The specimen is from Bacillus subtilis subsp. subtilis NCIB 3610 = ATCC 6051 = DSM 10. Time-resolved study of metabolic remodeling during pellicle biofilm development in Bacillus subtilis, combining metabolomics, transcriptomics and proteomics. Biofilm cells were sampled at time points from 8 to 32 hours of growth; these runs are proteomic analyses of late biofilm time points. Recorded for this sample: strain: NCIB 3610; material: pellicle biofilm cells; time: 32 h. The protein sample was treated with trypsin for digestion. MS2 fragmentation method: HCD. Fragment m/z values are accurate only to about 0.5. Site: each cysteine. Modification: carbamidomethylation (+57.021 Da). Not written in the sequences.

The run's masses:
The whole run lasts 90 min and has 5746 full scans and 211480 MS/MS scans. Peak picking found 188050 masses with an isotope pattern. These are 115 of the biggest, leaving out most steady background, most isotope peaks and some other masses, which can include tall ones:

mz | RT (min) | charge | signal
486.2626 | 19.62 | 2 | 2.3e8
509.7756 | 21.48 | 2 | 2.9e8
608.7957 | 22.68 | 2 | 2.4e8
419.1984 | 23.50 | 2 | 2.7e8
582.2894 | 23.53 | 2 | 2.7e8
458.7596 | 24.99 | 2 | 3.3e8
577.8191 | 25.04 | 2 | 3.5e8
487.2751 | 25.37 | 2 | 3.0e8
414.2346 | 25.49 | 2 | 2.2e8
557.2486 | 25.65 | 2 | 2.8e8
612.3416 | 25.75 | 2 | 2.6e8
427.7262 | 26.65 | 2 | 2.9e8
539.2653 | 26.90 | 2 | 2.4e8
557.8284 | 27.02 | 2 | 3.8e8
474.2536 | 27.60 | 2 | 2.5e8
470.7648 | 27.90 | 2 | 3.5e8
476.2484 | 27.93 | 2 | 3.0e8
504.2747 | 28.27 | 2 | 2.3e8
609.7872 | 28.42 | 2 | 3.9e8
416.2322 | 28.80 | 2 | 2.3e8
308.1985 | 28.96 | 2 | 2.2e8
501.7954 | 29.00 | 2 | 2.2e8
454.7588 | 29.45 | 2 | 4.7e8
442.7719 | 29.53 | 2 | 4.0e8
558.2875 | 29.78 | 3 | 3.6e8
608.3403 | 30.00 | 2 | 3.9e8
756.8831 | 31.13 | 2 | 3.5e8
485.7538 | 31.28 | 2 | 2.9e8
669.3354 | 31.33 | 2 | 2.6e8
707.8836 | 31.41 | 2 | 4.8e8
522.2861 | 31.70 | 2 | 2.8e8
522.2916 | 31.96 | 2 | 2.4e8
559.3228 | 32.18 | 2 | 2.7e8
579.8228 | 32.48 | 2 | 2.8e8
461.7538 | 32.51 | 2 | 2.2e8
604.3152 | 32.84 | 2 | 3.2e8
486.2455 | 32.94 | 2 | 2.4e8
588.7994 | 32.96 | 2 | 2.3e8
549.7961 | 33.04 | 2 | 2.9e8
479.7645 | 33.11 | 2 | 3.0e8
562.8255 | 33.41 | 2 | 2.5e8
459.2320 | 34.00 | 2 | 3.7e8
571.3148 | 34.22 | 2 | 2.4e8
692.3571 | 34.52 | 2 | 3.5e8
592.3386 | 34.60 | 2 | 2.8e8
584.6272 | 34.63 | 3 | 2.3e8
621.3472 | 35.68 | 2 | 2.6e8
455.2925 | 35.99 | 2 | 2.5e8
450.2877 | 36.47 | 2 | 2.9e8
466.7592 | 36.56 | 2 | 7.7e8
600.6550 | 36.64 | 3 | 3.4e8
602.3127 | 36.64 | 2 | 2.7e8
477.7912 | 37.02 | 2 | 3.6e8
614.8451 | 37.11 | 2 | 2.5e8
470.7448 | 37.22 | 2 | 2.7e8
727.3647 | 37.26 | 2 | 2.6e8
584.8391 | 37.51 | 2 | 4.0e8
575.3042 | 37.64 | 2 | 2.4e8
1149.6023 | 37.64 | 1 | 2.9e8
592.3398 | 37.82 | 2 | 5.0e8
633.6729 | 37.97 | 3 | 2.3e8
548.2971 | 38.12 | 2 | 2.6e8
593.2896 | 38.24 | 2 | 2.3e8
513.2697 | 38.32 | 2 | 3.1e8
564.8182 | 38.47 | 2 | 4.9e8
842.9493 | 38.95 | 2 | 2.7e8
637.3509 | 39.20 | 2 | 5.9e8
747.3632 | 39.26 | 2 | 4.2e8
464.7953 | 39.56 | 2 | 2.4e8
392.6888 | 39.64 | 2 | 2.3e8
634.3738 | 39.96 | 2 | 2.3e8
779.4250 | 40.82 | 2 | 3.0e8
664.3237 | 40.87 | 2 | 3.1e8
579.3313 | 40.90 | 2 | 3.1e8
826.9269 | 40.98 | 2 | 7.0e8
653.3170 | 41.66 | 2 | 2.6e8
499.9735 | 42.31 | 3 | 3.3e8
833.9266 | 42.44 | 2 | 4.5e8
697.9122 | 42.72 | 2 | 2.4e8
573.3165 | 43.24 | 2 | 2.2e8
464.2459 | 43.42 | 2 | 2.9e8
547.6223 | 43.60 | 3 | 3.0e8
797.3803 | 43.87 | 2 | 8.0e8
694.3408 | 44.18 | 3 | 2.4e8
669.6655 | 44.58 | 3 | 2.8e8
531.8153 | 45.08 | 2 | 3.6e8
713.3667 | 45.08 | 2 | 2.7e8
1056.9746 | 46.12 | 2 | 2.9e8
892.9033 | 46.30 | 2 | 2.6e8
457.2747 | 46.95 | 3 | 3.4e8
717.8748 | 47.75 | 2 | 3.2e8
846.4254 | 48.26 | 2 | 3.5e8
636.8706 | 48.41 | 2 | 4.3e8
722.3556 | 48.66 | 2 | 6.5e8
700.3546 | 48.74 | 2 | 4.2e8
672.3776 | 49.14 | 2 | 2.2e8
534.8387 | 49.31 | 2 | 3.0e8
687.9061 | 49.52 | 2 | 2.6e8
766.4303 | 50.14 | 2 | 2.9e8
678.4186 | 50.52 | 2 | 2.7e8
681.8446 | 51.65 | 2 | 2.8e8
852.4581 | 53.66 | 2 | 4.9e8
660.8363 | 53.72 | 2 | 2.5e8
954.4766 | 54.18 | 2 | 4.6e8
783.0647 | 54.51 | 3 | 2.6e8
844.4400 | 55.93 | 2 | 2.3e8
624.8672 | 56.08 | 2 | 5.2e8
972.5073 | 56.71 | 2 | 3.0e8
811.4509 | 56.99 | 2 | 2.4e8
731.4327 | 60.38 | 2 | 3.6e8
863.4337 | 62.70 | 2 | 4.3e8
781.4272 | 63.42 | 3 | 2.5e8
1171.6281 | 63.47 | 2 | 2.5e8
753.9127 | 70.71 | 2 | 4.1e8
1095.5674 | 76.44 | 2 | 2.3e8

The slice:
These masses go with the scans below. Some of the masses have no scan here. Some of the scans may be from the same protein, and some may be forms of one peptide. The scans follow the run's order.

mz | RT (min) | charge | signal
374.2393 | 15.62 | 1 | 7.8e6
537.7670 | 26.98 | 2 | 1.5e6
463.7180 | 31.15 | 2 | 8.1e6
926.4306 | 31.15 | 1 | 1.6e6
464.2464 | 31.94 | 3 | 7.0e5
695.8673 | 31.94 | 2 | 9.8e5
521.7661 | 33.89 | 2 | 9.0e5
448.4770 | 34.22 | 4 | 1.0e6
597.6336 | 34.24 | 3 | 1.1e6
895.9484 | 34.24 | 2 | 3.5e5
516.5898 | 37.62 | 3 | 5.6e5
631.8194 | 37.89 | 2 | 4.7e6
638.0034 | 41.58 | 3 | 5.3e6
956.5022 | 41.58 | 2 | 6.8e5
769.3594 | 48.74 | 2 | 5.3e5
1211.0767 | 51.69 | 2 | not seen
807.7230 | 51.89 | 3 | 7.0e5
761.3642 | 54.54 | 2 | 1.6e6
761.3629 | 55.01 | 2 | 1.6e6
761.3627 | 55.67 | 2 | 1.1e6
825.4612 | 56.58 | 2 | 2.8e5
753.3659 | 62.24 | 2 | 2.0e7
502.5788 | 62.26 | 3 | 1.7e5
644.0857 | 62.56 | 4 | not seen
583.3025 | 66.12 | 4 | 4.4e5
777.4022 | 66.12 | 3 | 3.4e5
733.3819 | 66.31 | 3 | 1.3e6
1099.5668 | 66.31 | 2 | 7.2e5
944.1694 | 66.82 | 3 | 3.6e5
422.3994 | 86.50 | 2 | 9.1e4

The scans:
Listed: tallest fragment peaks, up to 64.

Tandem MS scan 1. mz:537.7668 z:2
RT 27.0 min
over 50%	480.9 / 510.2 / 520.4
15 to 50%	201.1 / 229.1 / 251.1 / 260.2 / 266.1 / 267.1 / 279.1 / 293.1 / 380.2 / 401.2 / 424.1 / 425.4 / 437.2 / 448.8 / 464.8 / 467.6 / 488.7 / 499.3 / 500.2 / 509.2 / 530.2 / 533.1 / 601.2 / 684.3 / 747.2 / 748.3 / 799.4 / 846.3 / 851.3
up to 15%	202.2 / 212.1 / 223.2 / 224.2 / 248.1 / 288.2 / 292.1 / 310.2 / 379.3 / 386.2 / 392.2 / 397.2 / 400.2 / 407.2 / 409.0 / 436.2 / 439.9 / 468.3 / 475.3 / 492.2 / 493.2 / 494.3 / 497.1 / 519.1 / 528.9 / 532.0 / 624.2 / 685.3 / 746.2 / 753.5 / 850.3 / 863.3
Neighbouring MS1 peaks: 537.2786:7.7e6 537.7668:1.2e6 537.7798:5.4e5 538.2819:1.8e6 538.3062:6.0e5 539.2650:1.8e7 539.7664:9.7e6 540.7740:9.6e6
Proposed peptides: {"NPDM(ox)AELIR": 0.99}
Peak assignments:
b2: 212.1
y4^2: 266.1
y2: 288.2
y3: 401.2
y8^2: 480.9
parent-H2O^2: 528.9
y4: 530.2
y5: 601.2
y6: 748.3
y7: 863.3

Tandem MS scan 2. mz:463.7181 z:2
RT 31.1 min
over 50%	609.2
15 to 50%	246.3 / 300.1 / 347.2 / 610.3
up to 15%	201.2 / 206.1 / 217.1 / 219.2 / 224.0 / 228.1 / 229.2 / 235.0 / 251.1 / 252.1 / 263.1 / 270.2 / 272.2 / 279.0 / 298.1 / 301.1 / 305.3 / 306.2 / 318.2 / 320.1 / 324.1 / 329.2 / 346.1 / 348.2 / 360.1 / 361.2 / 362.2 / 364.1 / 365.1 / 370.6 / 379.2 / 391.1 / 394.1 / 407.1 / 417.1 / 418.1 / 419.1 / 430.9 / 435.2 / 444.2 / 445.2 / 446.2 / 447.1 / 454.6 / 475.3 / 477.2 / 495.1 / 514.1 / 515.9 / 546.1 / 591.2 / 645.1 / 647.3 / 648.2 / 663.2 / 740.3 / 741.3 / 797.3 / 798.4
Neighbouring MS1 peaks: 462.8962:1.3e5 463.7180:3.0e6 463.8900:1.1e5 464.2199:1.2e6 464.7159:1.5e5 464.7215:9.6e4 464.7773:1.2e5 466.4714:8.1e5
Proposed peptides: {"EGMFDTVK": 0.85}
Peak assignments:
y2-H2O: 228.1
y2: 246.3
b3-H2O: 300.1
b3: 318.2
y3-H2O: 329.2
y3: 347.2
y4-H2O: 444.2
y4-NH3: 445.2
y4-NH3 M+1: 446.2
b4-H2O: 447.1
y5-H2O: 591.2
y5: 609.2
y5 M+1: 610.3
b6-H2O: 663.2
y6: 740.3
y6 M+1: 741.3
y7: 797.3
y7 M+1: 798.4

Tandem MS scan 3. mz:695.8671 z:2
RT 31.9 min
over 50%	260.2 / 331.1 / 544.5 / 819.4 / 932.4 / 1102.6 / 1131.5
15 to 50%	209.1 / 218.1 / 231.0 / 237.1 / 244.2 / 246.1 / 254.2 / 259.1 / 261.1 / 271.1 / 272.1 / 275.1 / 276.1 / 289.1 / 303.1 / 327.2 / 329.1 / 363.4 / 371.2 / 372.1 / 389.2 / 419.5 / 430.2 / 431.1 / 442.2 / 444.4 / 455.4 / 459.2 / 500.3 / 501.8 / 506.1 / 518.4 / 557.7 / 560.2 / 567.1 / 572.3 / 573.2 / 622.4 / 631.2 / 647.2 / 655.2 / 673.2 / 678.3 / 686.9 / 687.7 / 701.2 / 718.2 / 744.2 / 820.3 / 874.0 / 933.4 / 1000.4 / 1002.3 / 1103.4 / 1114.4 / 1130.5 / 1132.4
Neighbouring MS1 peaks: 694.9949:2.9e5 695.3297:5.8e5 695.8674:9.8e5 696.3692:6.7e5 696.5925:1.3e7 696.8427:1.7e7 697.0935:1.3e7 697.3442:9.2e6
Proposed peptides: {"KCGILTAEEELK": 0.99}
Peak assignments:
y2: 260.2
b2-H2O: 271.1
b2-NH3: 272.1
b2: 289.1
b3-NH3: 329.1
y3: 389.2
b4-NH3: 442.2
b4: 459.2
b9^2: 501.8
y4: 518.4
b5: 572.3
y5: 647.2
parent-H2O^2: 686.9
y6: 718.2
y7: 819.4
y7 M+1: 820.3
y8: 932.4
y8 M+1: 933.4
b9: 1002.3
y10: 1102.6
y10 M+1: 1103.4
b10-NH3: 1114.4
b10: 1131.5
b10 M+1: 1132.4

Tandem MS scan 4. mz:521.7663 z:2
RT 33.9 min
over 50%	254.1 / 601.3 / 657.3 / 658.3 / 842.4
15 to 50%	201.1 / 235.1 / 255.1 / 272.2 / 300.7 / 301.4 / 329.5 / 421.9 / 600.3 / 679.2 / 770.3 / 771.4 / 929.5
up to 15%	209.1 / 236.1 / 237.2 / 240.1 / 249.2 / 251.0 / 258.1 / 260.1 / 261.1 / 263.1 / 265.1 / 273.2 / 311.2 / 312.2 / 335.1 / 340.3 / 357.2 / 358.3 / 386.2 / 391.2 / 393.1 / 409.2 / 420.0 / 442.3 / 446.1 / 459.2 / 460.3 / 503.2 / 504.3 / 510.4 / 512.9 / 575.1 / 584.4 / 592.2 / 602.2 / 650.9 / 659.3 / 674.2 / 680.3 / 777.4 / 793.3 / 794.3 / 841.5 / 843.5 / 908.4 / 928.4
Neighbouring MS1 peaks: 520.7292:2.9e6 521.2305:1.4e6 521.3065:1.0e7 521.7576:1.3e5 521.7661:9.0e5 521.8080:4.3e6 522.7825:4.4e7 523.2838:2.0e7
Proposed peptides: {"SLYSGISGMK": 0.70}
Peak assignments:
b2: 201.1
y2-H2O: 260.1
y2-NH3: 261.1
y3: 335.1
y7^2: 340.3
y8^2 or y4: 421.9
y6-NH3: 575.1
y6: 592.2
y7: 679.2
y7 M+1: 680.3
y8: 842.4
y8 M+1: 843.5

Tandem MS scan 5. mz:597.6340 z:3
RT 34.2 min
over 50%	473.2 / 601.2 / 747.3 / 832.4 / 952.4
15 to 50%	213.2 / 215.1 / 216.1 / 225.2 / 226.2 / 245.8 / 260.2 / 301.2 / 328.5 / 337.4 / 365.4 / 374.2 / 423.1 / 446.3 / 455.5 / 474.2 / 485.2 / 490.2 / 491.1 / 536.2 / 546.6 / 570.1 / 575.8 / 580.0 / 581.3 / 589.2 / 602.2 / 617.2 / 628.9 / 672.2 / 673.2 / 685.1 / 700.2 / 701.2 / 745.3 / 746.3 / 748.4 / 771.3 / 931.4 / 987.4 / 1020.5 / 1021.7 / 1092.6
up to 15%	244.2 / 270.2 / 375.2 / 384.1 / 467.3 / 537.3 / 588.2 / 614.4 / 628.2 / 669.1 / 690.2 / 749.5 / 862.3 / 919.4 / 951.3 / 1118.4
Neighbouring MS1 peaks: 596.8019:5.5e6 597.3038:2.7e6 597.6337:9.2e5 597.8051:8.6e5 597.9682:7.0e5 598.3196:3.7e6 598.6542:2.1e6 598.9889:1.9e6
Proposed peptides: {"SRNDQVATDMHLYLK": 0.99}
Peak assignments:
b2: 244.2
y2: 260.2
y3: 423.1
b4: 473.2
b4 M+1: 474.2
b9-H2O^2: 485.2
y4: 536.2
y9^2: 546.6
b5: 601.2
b5 M+1: 602.2
b11^2: 628.2
b6: 700.2
b6 M+1: 701.2
b7: 771.3
y7: 919.4
b9: 987.4
y8: 1020.5
b10: 1118.4

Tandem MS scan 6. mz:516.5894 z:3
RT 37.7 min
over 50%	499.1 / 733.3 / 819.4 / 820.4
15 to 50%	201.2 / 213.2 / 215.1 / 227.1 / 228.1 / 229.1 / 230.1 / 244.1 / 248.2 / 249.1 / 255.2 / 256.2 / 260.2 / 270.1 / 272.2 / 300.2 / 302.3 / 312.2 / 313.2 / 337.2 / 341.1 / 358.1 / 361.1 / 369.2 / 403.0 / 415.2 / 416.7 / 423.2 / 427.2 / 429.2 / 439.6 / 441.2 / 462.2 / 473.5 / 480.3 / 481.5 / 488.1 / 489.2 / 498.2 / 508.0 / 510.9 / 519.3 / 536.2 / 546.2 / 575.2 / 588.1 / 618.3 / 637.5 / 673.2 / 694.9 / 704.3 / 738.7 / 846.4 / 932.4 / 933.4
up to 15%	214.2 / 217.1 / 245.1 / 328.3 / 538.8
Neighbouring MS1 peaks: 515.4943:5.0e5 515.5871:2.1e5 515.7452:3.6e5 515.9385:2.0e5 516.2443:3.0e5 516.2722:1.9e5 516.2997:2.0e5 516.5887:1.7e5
Against scan 5, this peptide measures about 243.13 Da lighter. Recurring here: scan 5's y2, y3, y4 and y9^2. Moved by the same mass: scan 5's b5 to 358.1 (b3 here).
Proposed peptides: {"NDQVATDMHLYLK": 0.99}
Peak assignments:
y2: 260.2
b3-NH3 or y8^3: 341.1
b3: 358.1
y6^2: 403.0
y3: 423.2
y4-NH3: 519.3
y4: 536.2
y9^2: 546.2
y5: 673.2

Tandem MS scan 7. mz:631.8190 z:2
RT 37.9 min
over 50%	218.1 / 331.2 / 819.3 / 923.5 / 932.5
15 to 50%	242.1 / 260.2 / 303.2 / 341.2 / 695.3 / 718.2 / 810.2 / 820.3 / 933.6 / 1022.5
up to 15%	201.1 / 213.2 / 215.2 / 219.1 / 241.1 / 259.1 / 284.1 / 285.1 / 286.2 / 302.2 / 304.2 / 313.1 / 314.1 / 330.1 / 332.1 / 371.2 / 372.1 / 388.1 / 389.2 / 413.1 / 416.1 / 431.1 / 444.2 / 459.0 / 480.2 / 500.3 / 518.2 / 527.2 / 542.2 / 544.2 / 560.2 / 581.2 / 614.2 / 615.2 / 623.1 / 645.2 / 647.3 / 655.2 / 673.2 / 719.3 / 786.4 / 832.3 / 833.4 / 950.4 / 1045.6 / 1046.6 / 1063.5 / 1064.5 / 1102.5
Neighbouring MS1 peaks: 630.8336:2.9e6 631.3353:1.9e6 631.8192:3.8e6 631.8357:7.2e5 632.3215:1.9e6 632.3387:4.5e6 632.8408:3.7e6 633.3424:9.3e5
Against scan 3, the neutral mass is about 128.10 Da lighter. Shared peaks include that scan's y2, y3, y4, y5, y6, y7, y8 and y10. Shifted by that mass: that scan's b4 to 331.2 (b3 here), b5 to 444.2 (b4 here).
Proposed peptides: {"CGILTAEEELK": 0.99}
Peak assignments:
b2: 218.1
y2-H2O: 242.1
y2: 260.2
a3: 303.2
b3-H2O: 313.1
b3: 331.2
y3-H2O: 371.2
y3: 389.2
a4: 416.1
b4: 444.2
y4-H2O: 500.3
y4: 518.2
parent-H2O^2: 623.1
y5: 647.3
y6: 718.2
y6 M+1: 719.3
y7: 819.3
y7 M+1: 820.3
y8: 932.5
y8 M+1: 933.6
y9: 1045.6
y9 M+1: 1046.6
y10: 1102.5

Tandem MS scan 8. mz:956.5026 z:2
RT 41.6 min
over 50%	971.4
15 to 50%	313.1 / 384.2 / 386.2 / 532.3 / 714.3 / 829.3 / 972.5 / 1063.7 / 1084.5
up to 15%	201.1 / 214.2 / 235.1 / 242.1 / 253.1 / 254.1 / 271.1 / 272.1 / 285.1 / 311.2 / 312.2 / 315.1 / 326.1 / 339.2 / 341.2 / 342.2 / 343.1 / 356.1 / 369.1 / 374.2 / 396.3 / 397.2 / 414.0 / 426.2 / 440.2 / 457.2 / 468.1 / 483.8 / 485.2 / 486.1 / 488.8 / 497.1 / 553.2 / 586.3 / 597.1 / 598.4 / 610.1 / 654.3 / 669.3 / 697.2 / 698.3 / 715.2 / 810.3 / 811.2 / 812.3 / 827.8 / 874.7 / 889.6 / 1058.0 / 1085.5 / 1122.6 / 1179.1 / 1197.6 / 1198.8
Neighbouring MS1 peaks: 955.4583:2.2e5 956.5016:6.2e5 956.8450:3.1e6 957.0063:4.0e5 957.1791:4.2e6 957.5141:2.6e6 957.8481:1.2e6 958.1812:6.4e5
Proposed peptides: {"AEANVETILPGYTHLQR": 0.99}
Peak assignments:
b2: 201.1
b3-H2O: 254.1
b3: 272.1
y2-H2O: 285.1
b4-NH3: 369.1
b4: 386.2
a5: 457.2
b5-NH3: 468.1
b5: 485.2
b5 M+1: 486.1
y4: 553.2
a6: 586.3
b6-NH3: 597.1
y5: 654.3
b7-H2O: 697.2
y12^2: 714.3
b8-H2O: 810.3
y8: 971.4
y8 M+1: 972.5
y9: 1084.5
y9 M+1: 1085.5
y10: 1197.6

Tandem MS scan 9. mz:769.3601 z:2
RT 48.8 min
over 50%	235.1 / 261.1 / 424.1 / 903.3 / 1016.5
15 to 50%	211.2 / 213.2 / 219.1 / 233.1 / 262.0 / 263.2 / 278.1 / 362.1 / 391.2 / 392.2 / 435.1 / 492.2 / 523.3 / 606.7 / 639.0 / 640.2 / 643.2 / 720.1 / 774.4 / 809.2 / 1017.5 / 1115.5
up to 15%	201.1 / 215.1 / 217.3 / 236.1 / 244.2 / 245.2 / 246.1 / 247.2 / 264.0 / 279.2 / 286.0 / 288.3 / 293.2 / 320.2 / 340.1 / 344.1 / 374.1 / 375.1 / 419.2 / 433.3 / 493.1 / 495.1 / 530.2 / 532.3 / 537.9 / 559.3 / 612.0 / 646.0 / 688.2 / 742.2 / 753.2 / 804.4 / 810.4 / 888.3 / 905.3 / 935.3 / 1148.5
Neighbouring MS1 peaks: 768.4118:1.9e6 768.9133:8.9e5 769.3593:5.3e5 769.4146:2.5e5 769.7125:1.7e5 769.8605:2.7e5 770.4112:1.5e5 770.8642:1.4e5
Proposed peptides: {"VYGDM(ox)M(ox)GLFTIMK": 0.99}
Peak assignments:
a2: 235.1
b2-H2O: 245.2
y2-NH3: 261.1
b2: 263.2
y2: 278.1
b3: 320.2
y3-NH3: 374.1
y3: 391.2
b4: 435.1
y4: 492.2
y7: 809.2
y7 M+1: 810.4

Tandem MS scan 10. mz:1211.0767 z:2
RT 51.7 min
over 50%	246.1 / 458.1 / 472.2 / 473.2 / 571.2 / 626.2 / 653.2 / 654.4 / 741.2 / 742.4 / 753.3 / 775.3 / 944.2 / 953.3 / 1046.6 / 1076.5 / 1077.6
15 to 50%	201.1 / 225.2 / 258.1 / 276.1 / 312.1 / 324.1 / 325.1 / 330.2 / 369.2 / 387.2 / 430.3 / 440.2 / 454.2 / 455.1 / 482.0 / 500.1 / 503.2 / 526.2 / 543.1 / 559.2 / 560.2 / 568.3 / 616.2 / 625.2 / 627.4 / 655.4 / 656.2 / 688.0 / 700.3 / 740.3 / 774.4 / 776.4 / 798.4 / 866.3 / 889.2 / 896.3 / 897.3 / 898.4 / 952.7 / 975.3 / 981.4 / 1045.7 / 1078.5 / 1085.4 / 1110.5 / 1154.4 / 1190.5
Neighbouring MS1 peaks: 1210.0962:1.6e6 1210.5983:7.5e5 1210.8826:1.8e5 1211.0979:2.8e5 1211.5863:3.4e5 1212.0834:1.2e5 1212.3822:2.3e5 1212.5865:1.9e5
Proposed peptides: {"AEEGALEFSVDYEDIHLNIEK": 0.99}
Peak assignments:
b2: 201.1
y2: 276.1
b3-H2O: 312.1
b3: 330.2
b4: 387.2
a5: 430.3
b5: 458.1
y4: 503.2
b6: 571.2
y5: 616.2
b7: 700.3
y6: 753.3
y7: 866.3
y8: 981.4
y18^2: 1046.6
y9: 1110.5

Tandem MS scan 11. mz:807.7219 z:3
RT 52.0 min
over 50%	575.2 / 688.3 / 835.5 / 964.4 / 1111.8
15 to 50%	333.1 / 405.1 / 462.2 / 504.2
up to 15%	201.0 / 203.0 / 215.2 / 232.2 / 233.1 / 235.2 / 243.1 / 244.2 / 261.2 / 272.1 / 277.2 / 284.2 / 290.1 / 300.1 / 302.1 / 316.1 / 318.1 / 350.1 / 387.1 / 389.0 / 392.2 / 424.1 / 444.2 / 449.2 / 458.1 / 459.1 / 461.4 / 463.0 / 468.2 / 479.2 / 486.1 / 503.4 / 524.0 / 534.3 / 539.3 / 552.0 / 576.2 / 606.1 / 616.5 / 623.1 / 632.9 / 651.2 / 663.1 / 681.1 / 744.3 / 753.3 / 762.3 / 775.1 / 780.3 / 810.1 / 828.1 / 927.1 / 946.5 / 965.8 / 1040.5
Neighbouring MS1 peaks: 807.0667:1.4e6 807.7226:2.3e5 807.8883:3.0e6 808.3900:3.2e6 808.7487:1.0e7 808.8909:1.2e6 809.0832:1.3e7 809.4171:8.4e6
The same neutral mass as scan 10, in a different charge state and at about the same time. The peaks in common include that scan's b2, b4, y4, y5 and y6.
Proposed peptides: {"AEEGALEFSVDYEDIHLNIEK": 0.90}
Peak assignments:
b2: 201.0
a3: 302.1
b4: 387.1
y3: 389.0
y4: 503.4
b11^2: 575.2
y5: 616.5
y6: 753.3
y8-NH3: 964.4

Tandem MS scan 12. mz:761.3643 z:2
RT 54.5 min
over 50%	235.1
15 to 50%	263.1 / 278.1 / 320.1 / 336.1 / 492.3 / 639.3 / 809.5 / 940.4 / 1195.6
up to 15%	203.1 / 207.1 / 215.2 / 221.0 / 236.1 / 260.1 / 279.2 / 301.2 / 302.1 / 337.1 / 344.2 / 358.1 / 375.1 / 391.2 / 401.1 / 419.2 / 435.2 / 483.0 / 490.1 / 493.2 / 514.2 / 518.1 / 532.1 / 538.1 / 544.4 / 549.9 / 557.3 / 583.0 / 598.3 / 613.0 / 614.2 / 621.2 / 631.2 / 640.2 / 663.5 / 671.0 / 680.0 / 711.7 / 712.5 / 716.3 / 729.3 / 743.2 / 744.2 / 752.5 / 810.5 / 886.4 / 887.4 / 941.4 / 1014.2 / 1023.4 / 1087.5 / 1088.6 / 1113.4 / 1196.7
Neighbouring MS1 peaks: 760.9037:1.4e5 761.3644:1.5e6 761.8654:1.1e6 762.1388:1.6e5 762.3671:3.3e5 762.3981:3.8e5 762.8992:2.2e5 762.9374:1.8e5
Compared with scan 9, this peptide measures about 15.99 Da lighter. The peaks in common include that scan's b2, b3, b4, y2, y3, y4 and y7.
Proposed peptides: {"VYGDM(ox)MGLFTIMK": 0.90, "VYGDMM(ox)GLFTIMK": 0.10}
Peak assignments for the leading candidate:
a2: 235.1
y2-H2O: 260.1
b2: 263.1
y2: 278.1
b3: 320.1
y3: 391.2
b4: 435.2
y4: 492.3
y4 M+1: 493.2
y9^2: 544.4
y5: 639.3
y5 M+1: 640.2
y12^2: 711.7
y6: 752.5
y7: 809.5
y7 M+1: 810.5
y8: 940.4
y8 M+1: 941.4
y9: 1087.5
y9 M+1: 1088.6
b10-H2O: 1113.4

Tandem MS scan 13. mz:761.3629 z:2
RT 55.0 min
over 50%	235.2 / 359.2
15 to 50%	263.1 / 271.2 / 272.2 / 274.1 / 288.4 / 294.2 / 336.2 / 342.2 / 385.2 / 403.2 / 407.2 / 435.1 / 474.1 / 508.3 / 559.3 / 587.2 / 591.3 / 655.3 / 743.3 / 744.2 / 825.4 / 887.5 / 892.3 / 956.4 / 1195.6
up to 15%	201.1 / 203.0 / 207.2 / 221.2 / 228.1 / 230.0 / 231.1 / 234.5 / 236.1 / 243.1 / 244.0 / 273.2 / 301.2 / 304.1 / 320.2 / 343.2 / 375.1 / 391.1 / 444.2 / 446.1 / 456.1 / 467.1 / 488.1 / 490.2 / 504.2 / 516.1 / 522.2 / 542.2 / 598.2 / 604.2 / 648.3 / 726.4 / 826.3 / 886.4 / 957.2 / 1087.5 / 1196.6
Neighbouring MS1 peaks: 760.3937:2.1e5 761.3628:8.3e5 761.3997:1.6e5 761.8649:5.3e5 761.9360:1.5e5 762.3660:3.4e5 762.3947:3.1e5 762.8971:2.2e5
The same precursor as scan 12 and at about the same time. A modification may sit on another residue here, which would move the fragments between the two sites. Recurring here: that scan's b2, b3 and b4.
Proposed peptides: {"VYGDMMGLFTIM(ox)K": 0.99}
Peak assignments:
a2: 235.2
b2: 263.1
y2: 294.2
b3: 320.2
y3: 407.2
b4: 435.1
y4: 508.3
y5: 655.3
y7: 825.4
y7 M+1: 826.3
y8: 956.4
y8 M+1: 957.2

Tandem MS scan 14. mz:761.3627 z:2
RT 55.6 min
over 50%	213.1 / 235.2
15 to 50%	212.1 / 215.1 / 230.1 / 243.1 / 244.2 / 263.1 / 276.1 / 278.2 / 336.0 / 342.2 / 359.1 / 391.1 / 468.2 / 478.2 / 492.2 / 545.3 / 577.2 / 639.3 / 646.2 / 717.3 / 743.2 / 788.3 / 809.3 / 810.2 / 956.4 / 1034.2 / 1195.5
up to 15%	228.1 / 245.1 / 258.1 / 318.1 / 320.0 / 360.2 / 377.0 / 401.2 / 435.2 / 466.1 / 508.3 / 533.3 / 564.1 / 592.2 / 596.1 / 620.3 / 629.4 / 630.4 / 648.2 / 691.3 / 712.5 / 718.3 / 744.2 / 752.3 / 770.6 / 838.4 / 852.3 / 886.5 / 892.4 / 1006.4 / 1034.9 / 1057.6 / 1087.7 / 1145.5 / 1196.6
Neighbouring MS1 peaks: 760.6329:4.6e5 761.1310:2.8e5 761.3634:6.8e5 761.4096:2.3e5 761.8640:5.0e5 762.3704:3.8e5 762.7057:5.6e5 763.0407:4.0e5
The same precursor as scan 13. A modification may sit on another residue here, which would move the fragments between the two sites. Shared peaks include that scan's b2, b3, b4 and y8.
Proposed peptides: {"VYGDMM(ox)GLFTIMK": 0.95, "VYGDM(ox)MGLFTIMK": 0.05}
Peak assignments for the leading candidate:
a2: 235.2
b2: 263.1
y2: 278.2
b3: 320.0
y3: 391.1
b4: 435.2
y4: 492.2
y5: 639.3
y7: 809.3
y7 M+1: 810.2
y8: 956.4

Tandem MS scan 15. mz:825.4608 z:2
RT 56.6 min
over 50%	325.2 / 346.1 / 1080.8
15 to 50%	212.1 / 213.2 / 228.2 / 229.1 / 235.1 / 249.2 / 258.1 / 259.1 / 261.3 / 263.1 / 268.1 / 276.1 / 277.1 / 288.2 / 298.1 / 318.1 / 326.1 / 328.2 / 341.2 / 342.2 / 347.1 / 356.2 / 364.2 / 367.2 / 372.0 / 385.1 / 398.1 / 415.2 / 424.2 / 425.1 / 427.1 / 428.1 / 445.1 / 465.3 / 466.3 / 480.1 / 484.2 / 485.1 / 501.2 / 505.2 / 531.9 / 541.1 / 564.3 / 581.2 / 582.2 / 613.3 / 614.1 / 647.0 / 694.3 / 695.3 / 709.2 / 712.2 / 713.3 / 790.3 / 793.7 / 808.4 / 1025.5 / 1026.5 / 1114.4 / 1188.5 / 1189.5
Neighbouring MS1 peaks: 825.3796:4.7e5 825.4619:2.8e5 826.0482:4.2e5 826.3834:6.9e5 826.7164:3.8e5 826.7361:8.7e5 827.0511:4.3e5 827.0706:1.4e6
Proposed peptides: no confident match

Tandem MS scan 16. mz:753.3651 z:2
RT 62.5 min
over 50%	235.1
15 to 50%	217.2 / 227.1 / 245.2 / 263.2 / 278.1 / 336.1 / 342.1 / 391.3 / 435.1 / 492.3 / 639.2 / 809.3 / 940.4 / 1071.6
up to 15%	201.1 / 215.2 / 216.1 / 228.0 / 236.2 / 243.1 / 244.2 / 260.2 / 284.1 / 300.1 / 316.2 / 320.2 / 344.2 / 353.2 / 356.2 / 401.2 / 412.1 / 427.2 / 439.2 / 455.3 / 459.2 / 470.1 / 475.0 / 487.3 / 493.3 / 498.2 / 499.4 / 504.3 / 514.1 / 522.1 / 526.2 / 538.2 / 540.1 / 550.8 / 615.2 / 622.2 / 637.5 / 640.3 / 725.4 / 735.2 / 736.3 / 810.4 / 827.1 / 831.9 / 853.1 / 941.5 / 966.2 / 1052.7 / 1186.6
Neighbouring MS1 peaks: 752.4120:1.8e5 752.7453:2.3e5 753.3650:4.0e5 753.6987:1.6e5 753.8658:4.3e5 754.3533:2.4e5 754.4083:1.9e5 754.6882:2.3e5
Compared with scan 14, this peptide measures about 16.00 Da lighter. The peaks in common include scan 14's b2, b3, b4, y2, y3, y4, y5 and y7. Shifted by that mass: that scan's y8 to 940.4.
Proposed peptides: {"VYGDMMGLFTIMK": 0.99}
Peak assignments:
a2: 235.1
b2-H2O: 245.2
b2: 263.2
y2: 278.1
b3: 320.2
y3: 391.3
b4: 435.1
y4: 492.3
y4 M+1: 493.3
a5: 538.2
y5: 639.2
y5 M+1: 640.3
y7: 809.3
y7 M+1: 810.4
y8: 940.4
y8 M+1: 941.5
y9: 1071.6
y10: 1186.6

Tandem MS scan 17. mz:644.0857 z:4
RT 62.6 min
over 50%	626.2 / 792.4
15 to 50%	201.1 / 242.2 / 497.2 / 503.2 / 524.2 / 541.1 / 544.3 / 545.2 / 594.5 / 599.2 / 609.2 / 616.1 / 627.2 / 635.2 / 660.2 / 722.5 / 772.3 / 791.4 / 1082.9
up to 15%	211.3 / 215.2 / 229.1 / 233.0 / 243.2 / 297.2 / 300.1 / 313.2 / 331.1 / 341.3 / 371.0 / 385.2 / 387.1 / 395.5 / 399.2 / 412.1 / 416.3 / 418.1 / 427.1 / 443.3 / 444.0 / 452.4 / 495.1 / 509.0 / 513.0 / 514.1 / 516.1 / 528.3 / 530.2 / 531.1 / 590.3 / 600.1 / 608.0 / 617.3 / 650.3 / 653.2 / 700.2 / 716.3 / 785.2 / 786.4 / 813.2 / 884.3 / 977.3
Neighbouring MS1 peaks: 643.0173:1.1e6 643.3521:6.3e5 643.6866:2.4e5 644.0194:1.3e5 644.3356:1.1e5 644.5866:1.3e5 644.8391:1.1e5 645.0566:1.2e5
Proposed peptides: {"AQPISFAHHLLAYFWMLERDK": 0.99}
Peak assignments:
b3: 297.2
y3: 418.1
b5: 497.2
y4-NH3: 530.2
b6-H2O: 626.2
b6-H2O M+1: 627.2
y5: 660.2
y6: 791.4
y19^3 or y12^2: 792.4
y7: 977.3

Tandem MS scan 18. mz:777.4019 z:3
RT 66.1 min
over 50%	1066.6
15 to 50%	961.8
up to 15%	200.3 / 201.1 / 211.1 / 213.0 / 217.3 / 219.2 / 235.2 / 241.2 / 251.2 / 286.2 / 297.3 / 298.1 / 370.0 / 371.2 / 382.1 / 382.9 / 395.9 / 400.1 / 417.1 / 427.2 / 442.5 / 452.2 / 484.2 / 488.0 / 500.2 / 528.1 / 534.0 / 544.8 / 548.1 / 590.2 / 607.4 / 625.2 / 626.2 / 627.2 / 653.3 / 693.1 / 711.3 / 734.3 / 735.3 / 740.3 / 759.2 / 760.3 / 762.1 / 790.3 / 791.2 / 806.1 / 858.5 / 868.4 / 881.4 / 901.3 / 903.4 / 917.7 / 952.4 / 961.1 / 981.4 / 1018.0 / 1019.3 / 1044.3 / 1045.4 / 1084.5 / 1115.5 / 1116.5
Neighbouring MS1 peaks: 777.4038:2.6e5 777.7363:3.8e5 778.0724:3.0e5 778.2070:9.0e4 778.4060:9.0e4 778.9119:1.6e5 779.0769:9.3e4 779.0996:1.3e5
Against scan 17, the neutral mass is about 243.13 Da lighter. Shifted by that mass: scan 17's y5 to 417.1 (y3 here), y6 to 548.1 (y4 here), y7 to 734.3 (y5 here).
Proposed peptides: {"AQPISFAHHLLAYFWMLER": 0.99}
Peak assignments:
y3: 417.1
y4: 548.1
b6-H2O: 626.2
y17^3: 711.3
y5: 734.3
y11^2: 740.3
y6: 881.4
y15^2: 961.1
y16^2: 1018.0
y7: 1044.3
b10-H2O: 1084.5
y8: 1115.5

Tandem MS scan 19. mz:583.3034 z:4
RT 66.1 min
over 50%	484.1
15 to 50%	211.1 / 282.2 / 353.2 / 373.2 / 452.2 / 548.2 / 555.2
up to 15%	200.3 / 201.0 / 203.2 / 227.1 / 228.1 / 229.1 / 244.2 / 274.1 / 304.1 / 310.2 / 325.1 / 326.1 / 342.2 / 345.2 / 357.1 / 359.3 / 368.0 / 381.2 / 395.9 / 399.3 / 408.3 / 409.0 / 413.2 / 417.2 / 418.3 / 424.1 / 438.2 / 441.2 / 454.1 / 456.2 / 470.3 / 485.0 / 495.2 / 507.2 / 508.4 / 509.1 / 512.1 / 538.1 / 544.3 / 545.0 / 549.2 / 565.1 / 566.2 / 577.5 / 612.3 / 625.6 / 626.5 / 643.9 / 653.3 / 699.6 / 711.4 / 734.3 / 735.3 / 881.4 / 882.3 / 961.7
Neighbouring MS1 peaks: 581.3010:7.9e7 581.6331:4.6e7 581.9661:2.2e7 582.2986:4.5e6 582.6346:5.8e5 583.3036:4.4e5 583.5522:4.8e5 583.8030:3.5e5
The same neutral mass as scan 18, at another charge and at about the same time. Recurring here: that scan's y3, y4, y5 and y6.
Proposed peptides: {"AQPISFAHHLLAYFWMLER": 0.99}
Peak assignments:
y2: 304.1
y3: 417.2
y6^2: 441.2
b13^3: 484.1
b9^2: 495.2
y4: 548.2
y4 M+1: 549.2
b12^2: 643.9
y5: 734.3
y5 M+1: 735.3
y6: 881.4

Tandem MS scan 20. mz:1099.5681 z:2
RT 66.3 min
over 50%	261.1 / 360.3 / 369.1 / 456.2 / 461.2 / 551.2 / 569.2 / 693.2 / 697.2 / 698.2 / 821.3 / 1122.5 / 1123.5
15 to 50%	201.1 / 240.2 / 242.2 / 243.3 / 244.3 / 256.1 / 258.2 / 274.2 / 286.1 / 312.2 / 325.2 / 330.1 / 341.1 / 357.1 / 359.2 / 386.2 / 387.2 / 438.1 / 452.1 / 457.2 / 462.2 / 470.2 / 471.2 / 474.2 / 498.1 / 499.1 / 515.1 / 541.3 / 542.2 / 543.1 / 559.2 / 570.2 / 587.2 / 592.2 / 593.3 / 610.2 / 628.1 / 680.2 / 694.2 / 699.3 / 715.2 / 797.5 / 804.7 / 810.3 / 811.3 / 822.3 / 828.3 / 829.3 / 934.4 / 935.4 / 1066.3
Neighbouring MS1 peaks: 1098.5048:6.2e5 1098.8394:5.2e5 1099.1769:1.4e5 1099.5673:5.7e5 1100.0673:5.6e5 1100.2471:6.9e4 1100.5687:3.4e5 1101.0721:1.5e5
Proposed peptides: {"TVEGSLQIFTGMIQTMTVNK": 0.99}
Peak assignments:
b2: 201.1
y2: 261.1
b3-H2O: 312.2
b3: 330.1
a4: 359.2
y3: 360.3
b4-H2O: 369.1
b4: 387.2
b5-H2O: 456.2
b5-H2O M+1: 457.2
y4: 461.2
y4 M+1: 462.2
b5: 474.2
b6-H2O: 569.2
b6-H2O M+1: 570.2
b6: 587.2
y5: 592.2
y6: 693.2
y6 M+1: 694.2
b7-H2O: 697.2
b7: 715.2
y14-H2O^2: 797.5
b8-H2O: 810.3
y7: 821.3
b8: 828.3
y8: 934.4
y17^2: 935.4
y10: 1122.5

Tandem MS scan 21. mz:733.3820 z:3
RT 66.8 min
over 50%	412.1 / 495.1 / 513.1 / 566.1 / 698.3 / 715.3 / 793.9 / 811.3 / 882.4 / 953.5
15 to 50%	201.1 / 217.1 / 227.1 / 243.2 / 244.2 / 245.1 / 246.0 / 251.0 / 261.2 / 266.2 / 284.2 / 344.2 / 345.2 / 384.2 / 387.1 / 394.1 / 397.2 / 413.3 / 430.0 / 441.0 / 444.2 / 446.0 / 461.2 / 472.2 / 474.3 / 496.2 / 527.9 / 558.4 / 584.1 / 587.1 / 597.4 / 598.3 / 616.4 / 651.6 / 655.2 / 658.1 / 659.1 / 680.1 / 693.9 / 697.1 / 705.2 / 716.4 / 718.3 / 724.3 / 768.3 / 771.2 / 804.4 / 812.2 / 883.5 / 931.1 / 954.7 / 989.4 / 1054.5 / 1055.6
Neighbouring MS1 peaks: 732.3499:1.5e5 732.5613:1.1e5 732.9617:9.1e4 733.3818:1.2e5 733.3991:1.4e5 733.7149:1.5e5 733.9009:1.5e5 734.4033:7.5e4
The same neutral mass as scan 20, in a different charge state. The peaks in common include scan 20's b2, b4, b5, b7, y2 and y4.
Proposed peptides: {"TVEGSLQIFTGMIQTMTVNK": 0.85}
Peak assignments:
b2: 201.1
y2-H2O: 243.2
y2: 261.2
b4: 387.1
y4-NH3: 444.2
y4: 461.2
b5: 474.3
b11-H2O^2: 558.4
b7: 715.3
b7 M+1: 716.4
y7-NH3 or b15^2: 804.4

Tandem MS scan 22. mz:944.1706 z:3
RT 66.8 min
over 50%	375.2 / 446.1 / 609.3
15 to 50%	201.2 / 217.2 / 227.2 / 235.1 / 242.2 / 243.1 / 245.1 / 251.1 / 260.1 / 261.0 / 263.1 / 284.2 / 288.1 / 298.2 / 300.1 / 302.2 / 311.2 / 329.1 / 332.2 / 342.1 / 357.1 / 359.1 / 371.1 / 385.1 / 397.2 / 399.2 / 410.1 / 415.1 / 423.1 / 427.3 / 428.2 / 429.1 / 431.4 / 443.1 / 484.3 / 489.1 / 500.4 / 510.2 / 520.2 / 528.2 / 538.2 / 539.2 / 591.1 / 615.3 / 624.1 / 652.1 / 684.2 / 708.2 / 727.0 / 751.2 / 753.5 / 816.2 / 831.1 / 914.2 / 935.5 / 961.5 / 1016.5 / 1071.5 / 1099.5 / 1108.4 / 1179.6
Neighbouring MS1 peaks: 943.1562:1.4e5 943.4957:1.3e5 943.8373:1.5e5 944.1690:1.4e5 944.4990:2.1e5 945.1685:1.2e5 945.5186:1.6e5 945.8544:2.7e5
Proposed peptides: {"EAEGLKPAFM(ox)KGFKDAQNVAITAIHK": 0.55}
Peak assignments:
b2: 201.2
y2: 284.2
a3: 302.2
y6^2: 342.1
y3: 397.2
b5: 500.4
y7: 753.5

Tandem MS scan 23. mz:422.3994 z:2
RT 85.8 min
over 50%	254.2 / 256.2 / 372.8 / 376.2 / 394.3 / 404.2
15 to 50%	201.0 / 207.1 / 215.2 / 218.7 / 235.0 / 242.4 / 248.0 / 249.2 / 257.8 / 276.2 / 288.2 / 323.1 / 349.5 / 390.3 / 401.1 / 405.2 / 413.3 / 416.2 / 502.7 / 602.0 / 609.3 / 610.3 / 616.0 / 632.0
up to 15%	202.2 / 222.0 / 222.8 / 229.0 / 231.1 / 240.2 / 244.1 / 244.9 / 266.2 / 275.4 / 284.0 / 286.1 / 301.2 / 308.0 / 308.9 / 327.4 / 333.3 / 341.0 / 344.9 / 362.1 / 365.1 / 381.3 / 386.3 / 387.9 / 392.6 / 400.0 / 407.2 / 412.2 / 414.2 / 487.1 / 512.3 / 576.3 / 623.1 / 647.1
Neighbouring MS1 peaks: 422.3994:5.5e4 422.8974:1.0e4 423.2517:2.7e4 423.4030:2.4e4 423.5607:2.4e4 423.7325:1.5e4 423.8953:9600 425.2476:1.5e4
Proposed peptides: unidentified

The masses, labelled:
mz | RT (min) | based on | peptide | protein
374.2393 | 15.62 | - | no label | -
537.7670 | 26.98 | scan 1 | NPDM(ox)AELIR | argH
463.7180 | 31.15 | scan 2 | EGMFDTVK | argH
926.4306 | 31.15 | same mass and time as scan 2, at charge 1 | EGMFDTVK | argH
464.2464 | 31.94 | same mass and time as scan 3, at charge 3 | KCGILTAEEELK | argH
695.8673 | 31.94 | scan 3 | KCGILTAEEELK | argH
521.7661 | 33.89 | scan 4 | SLYSGISGMK (uncertain) | flgG, if the peptide is right
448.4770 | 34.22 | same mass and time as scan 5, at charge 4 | SRNDQVATDMHLYLK | argH
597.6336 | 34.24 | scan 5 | SRNDQVATDMHLYLK | argH
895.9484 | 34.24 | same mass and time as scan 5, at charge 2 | SRNDQVATDMHLYLK | argH
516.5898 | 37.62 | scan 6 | NDQVATDMHLYLK | argH
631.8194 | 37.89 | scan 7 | CGILTAEEELK | argH
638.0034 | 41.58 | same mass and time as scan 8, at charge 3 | AEANVETILPGYTHLQR | argH
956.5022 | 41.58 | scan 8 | AEANVETILPGYTHLQR | argH
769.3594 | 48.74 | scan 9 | VYGDM(ox)M(ox)GLFTIMK | argH
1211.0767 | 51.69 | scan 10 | AEEGALEFSVDYEDIHLNIEK | argH
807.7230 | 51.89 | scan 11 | AEEGALEFSVDYEDIHLNIEK | argH
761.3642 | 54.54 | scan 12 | VYGDM(ox)MGLFTIMK (site uncertain) | argH
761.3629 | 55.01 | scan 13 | VYGDMMGLFTIM(ox)K | argH
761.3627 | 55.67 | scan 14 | VYGDMM(ox)GLFTIMK (site uncertain) | argH
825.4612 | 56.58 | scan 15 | no label | -
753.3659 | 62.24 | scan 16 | VYGDMMGLFTIMK | argH
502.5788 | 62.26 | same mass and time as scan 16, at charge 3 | VYGDMMGLFTIMK | argH
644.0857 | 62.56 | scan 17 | AQPISFAHHLLAYFWMLERDK | argH
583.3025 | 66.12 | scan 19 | AQPISFAHHLLAYFWMLER | argH
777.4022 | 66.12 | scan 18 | AQPISFAHHLLAYFWMLER | argH
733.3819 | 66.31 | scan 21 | TVEGSLQIFTGMIQTMTVNK | argH
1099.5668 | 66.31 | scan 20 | TVEGSLQIFTGMIQTMTVNK | argH
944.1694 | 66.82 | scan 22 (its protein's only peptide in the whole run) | EAEGLKPAFM(ox)KGFKDAQNVAITAIHK (uncertain) | Transglycosylase SLT domain-containing protein (A0A8I2B5M1), if the peptide is right (rests on one peptide)
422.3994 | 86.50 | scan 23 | no label | -

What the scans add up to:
- Scans 1, 2, 3, 5, 6, 7, 8, 9, 10, 11, 12, 13, 14, 16, 17, 18, 19, 20 and 21: 12 peptides of Argininosuccinate lyase (argH, O34858). These scans cover residues 47-58, 70-90, 108-122, 143-180, 285-293, 299-311 and 326-353 of its 461 residues.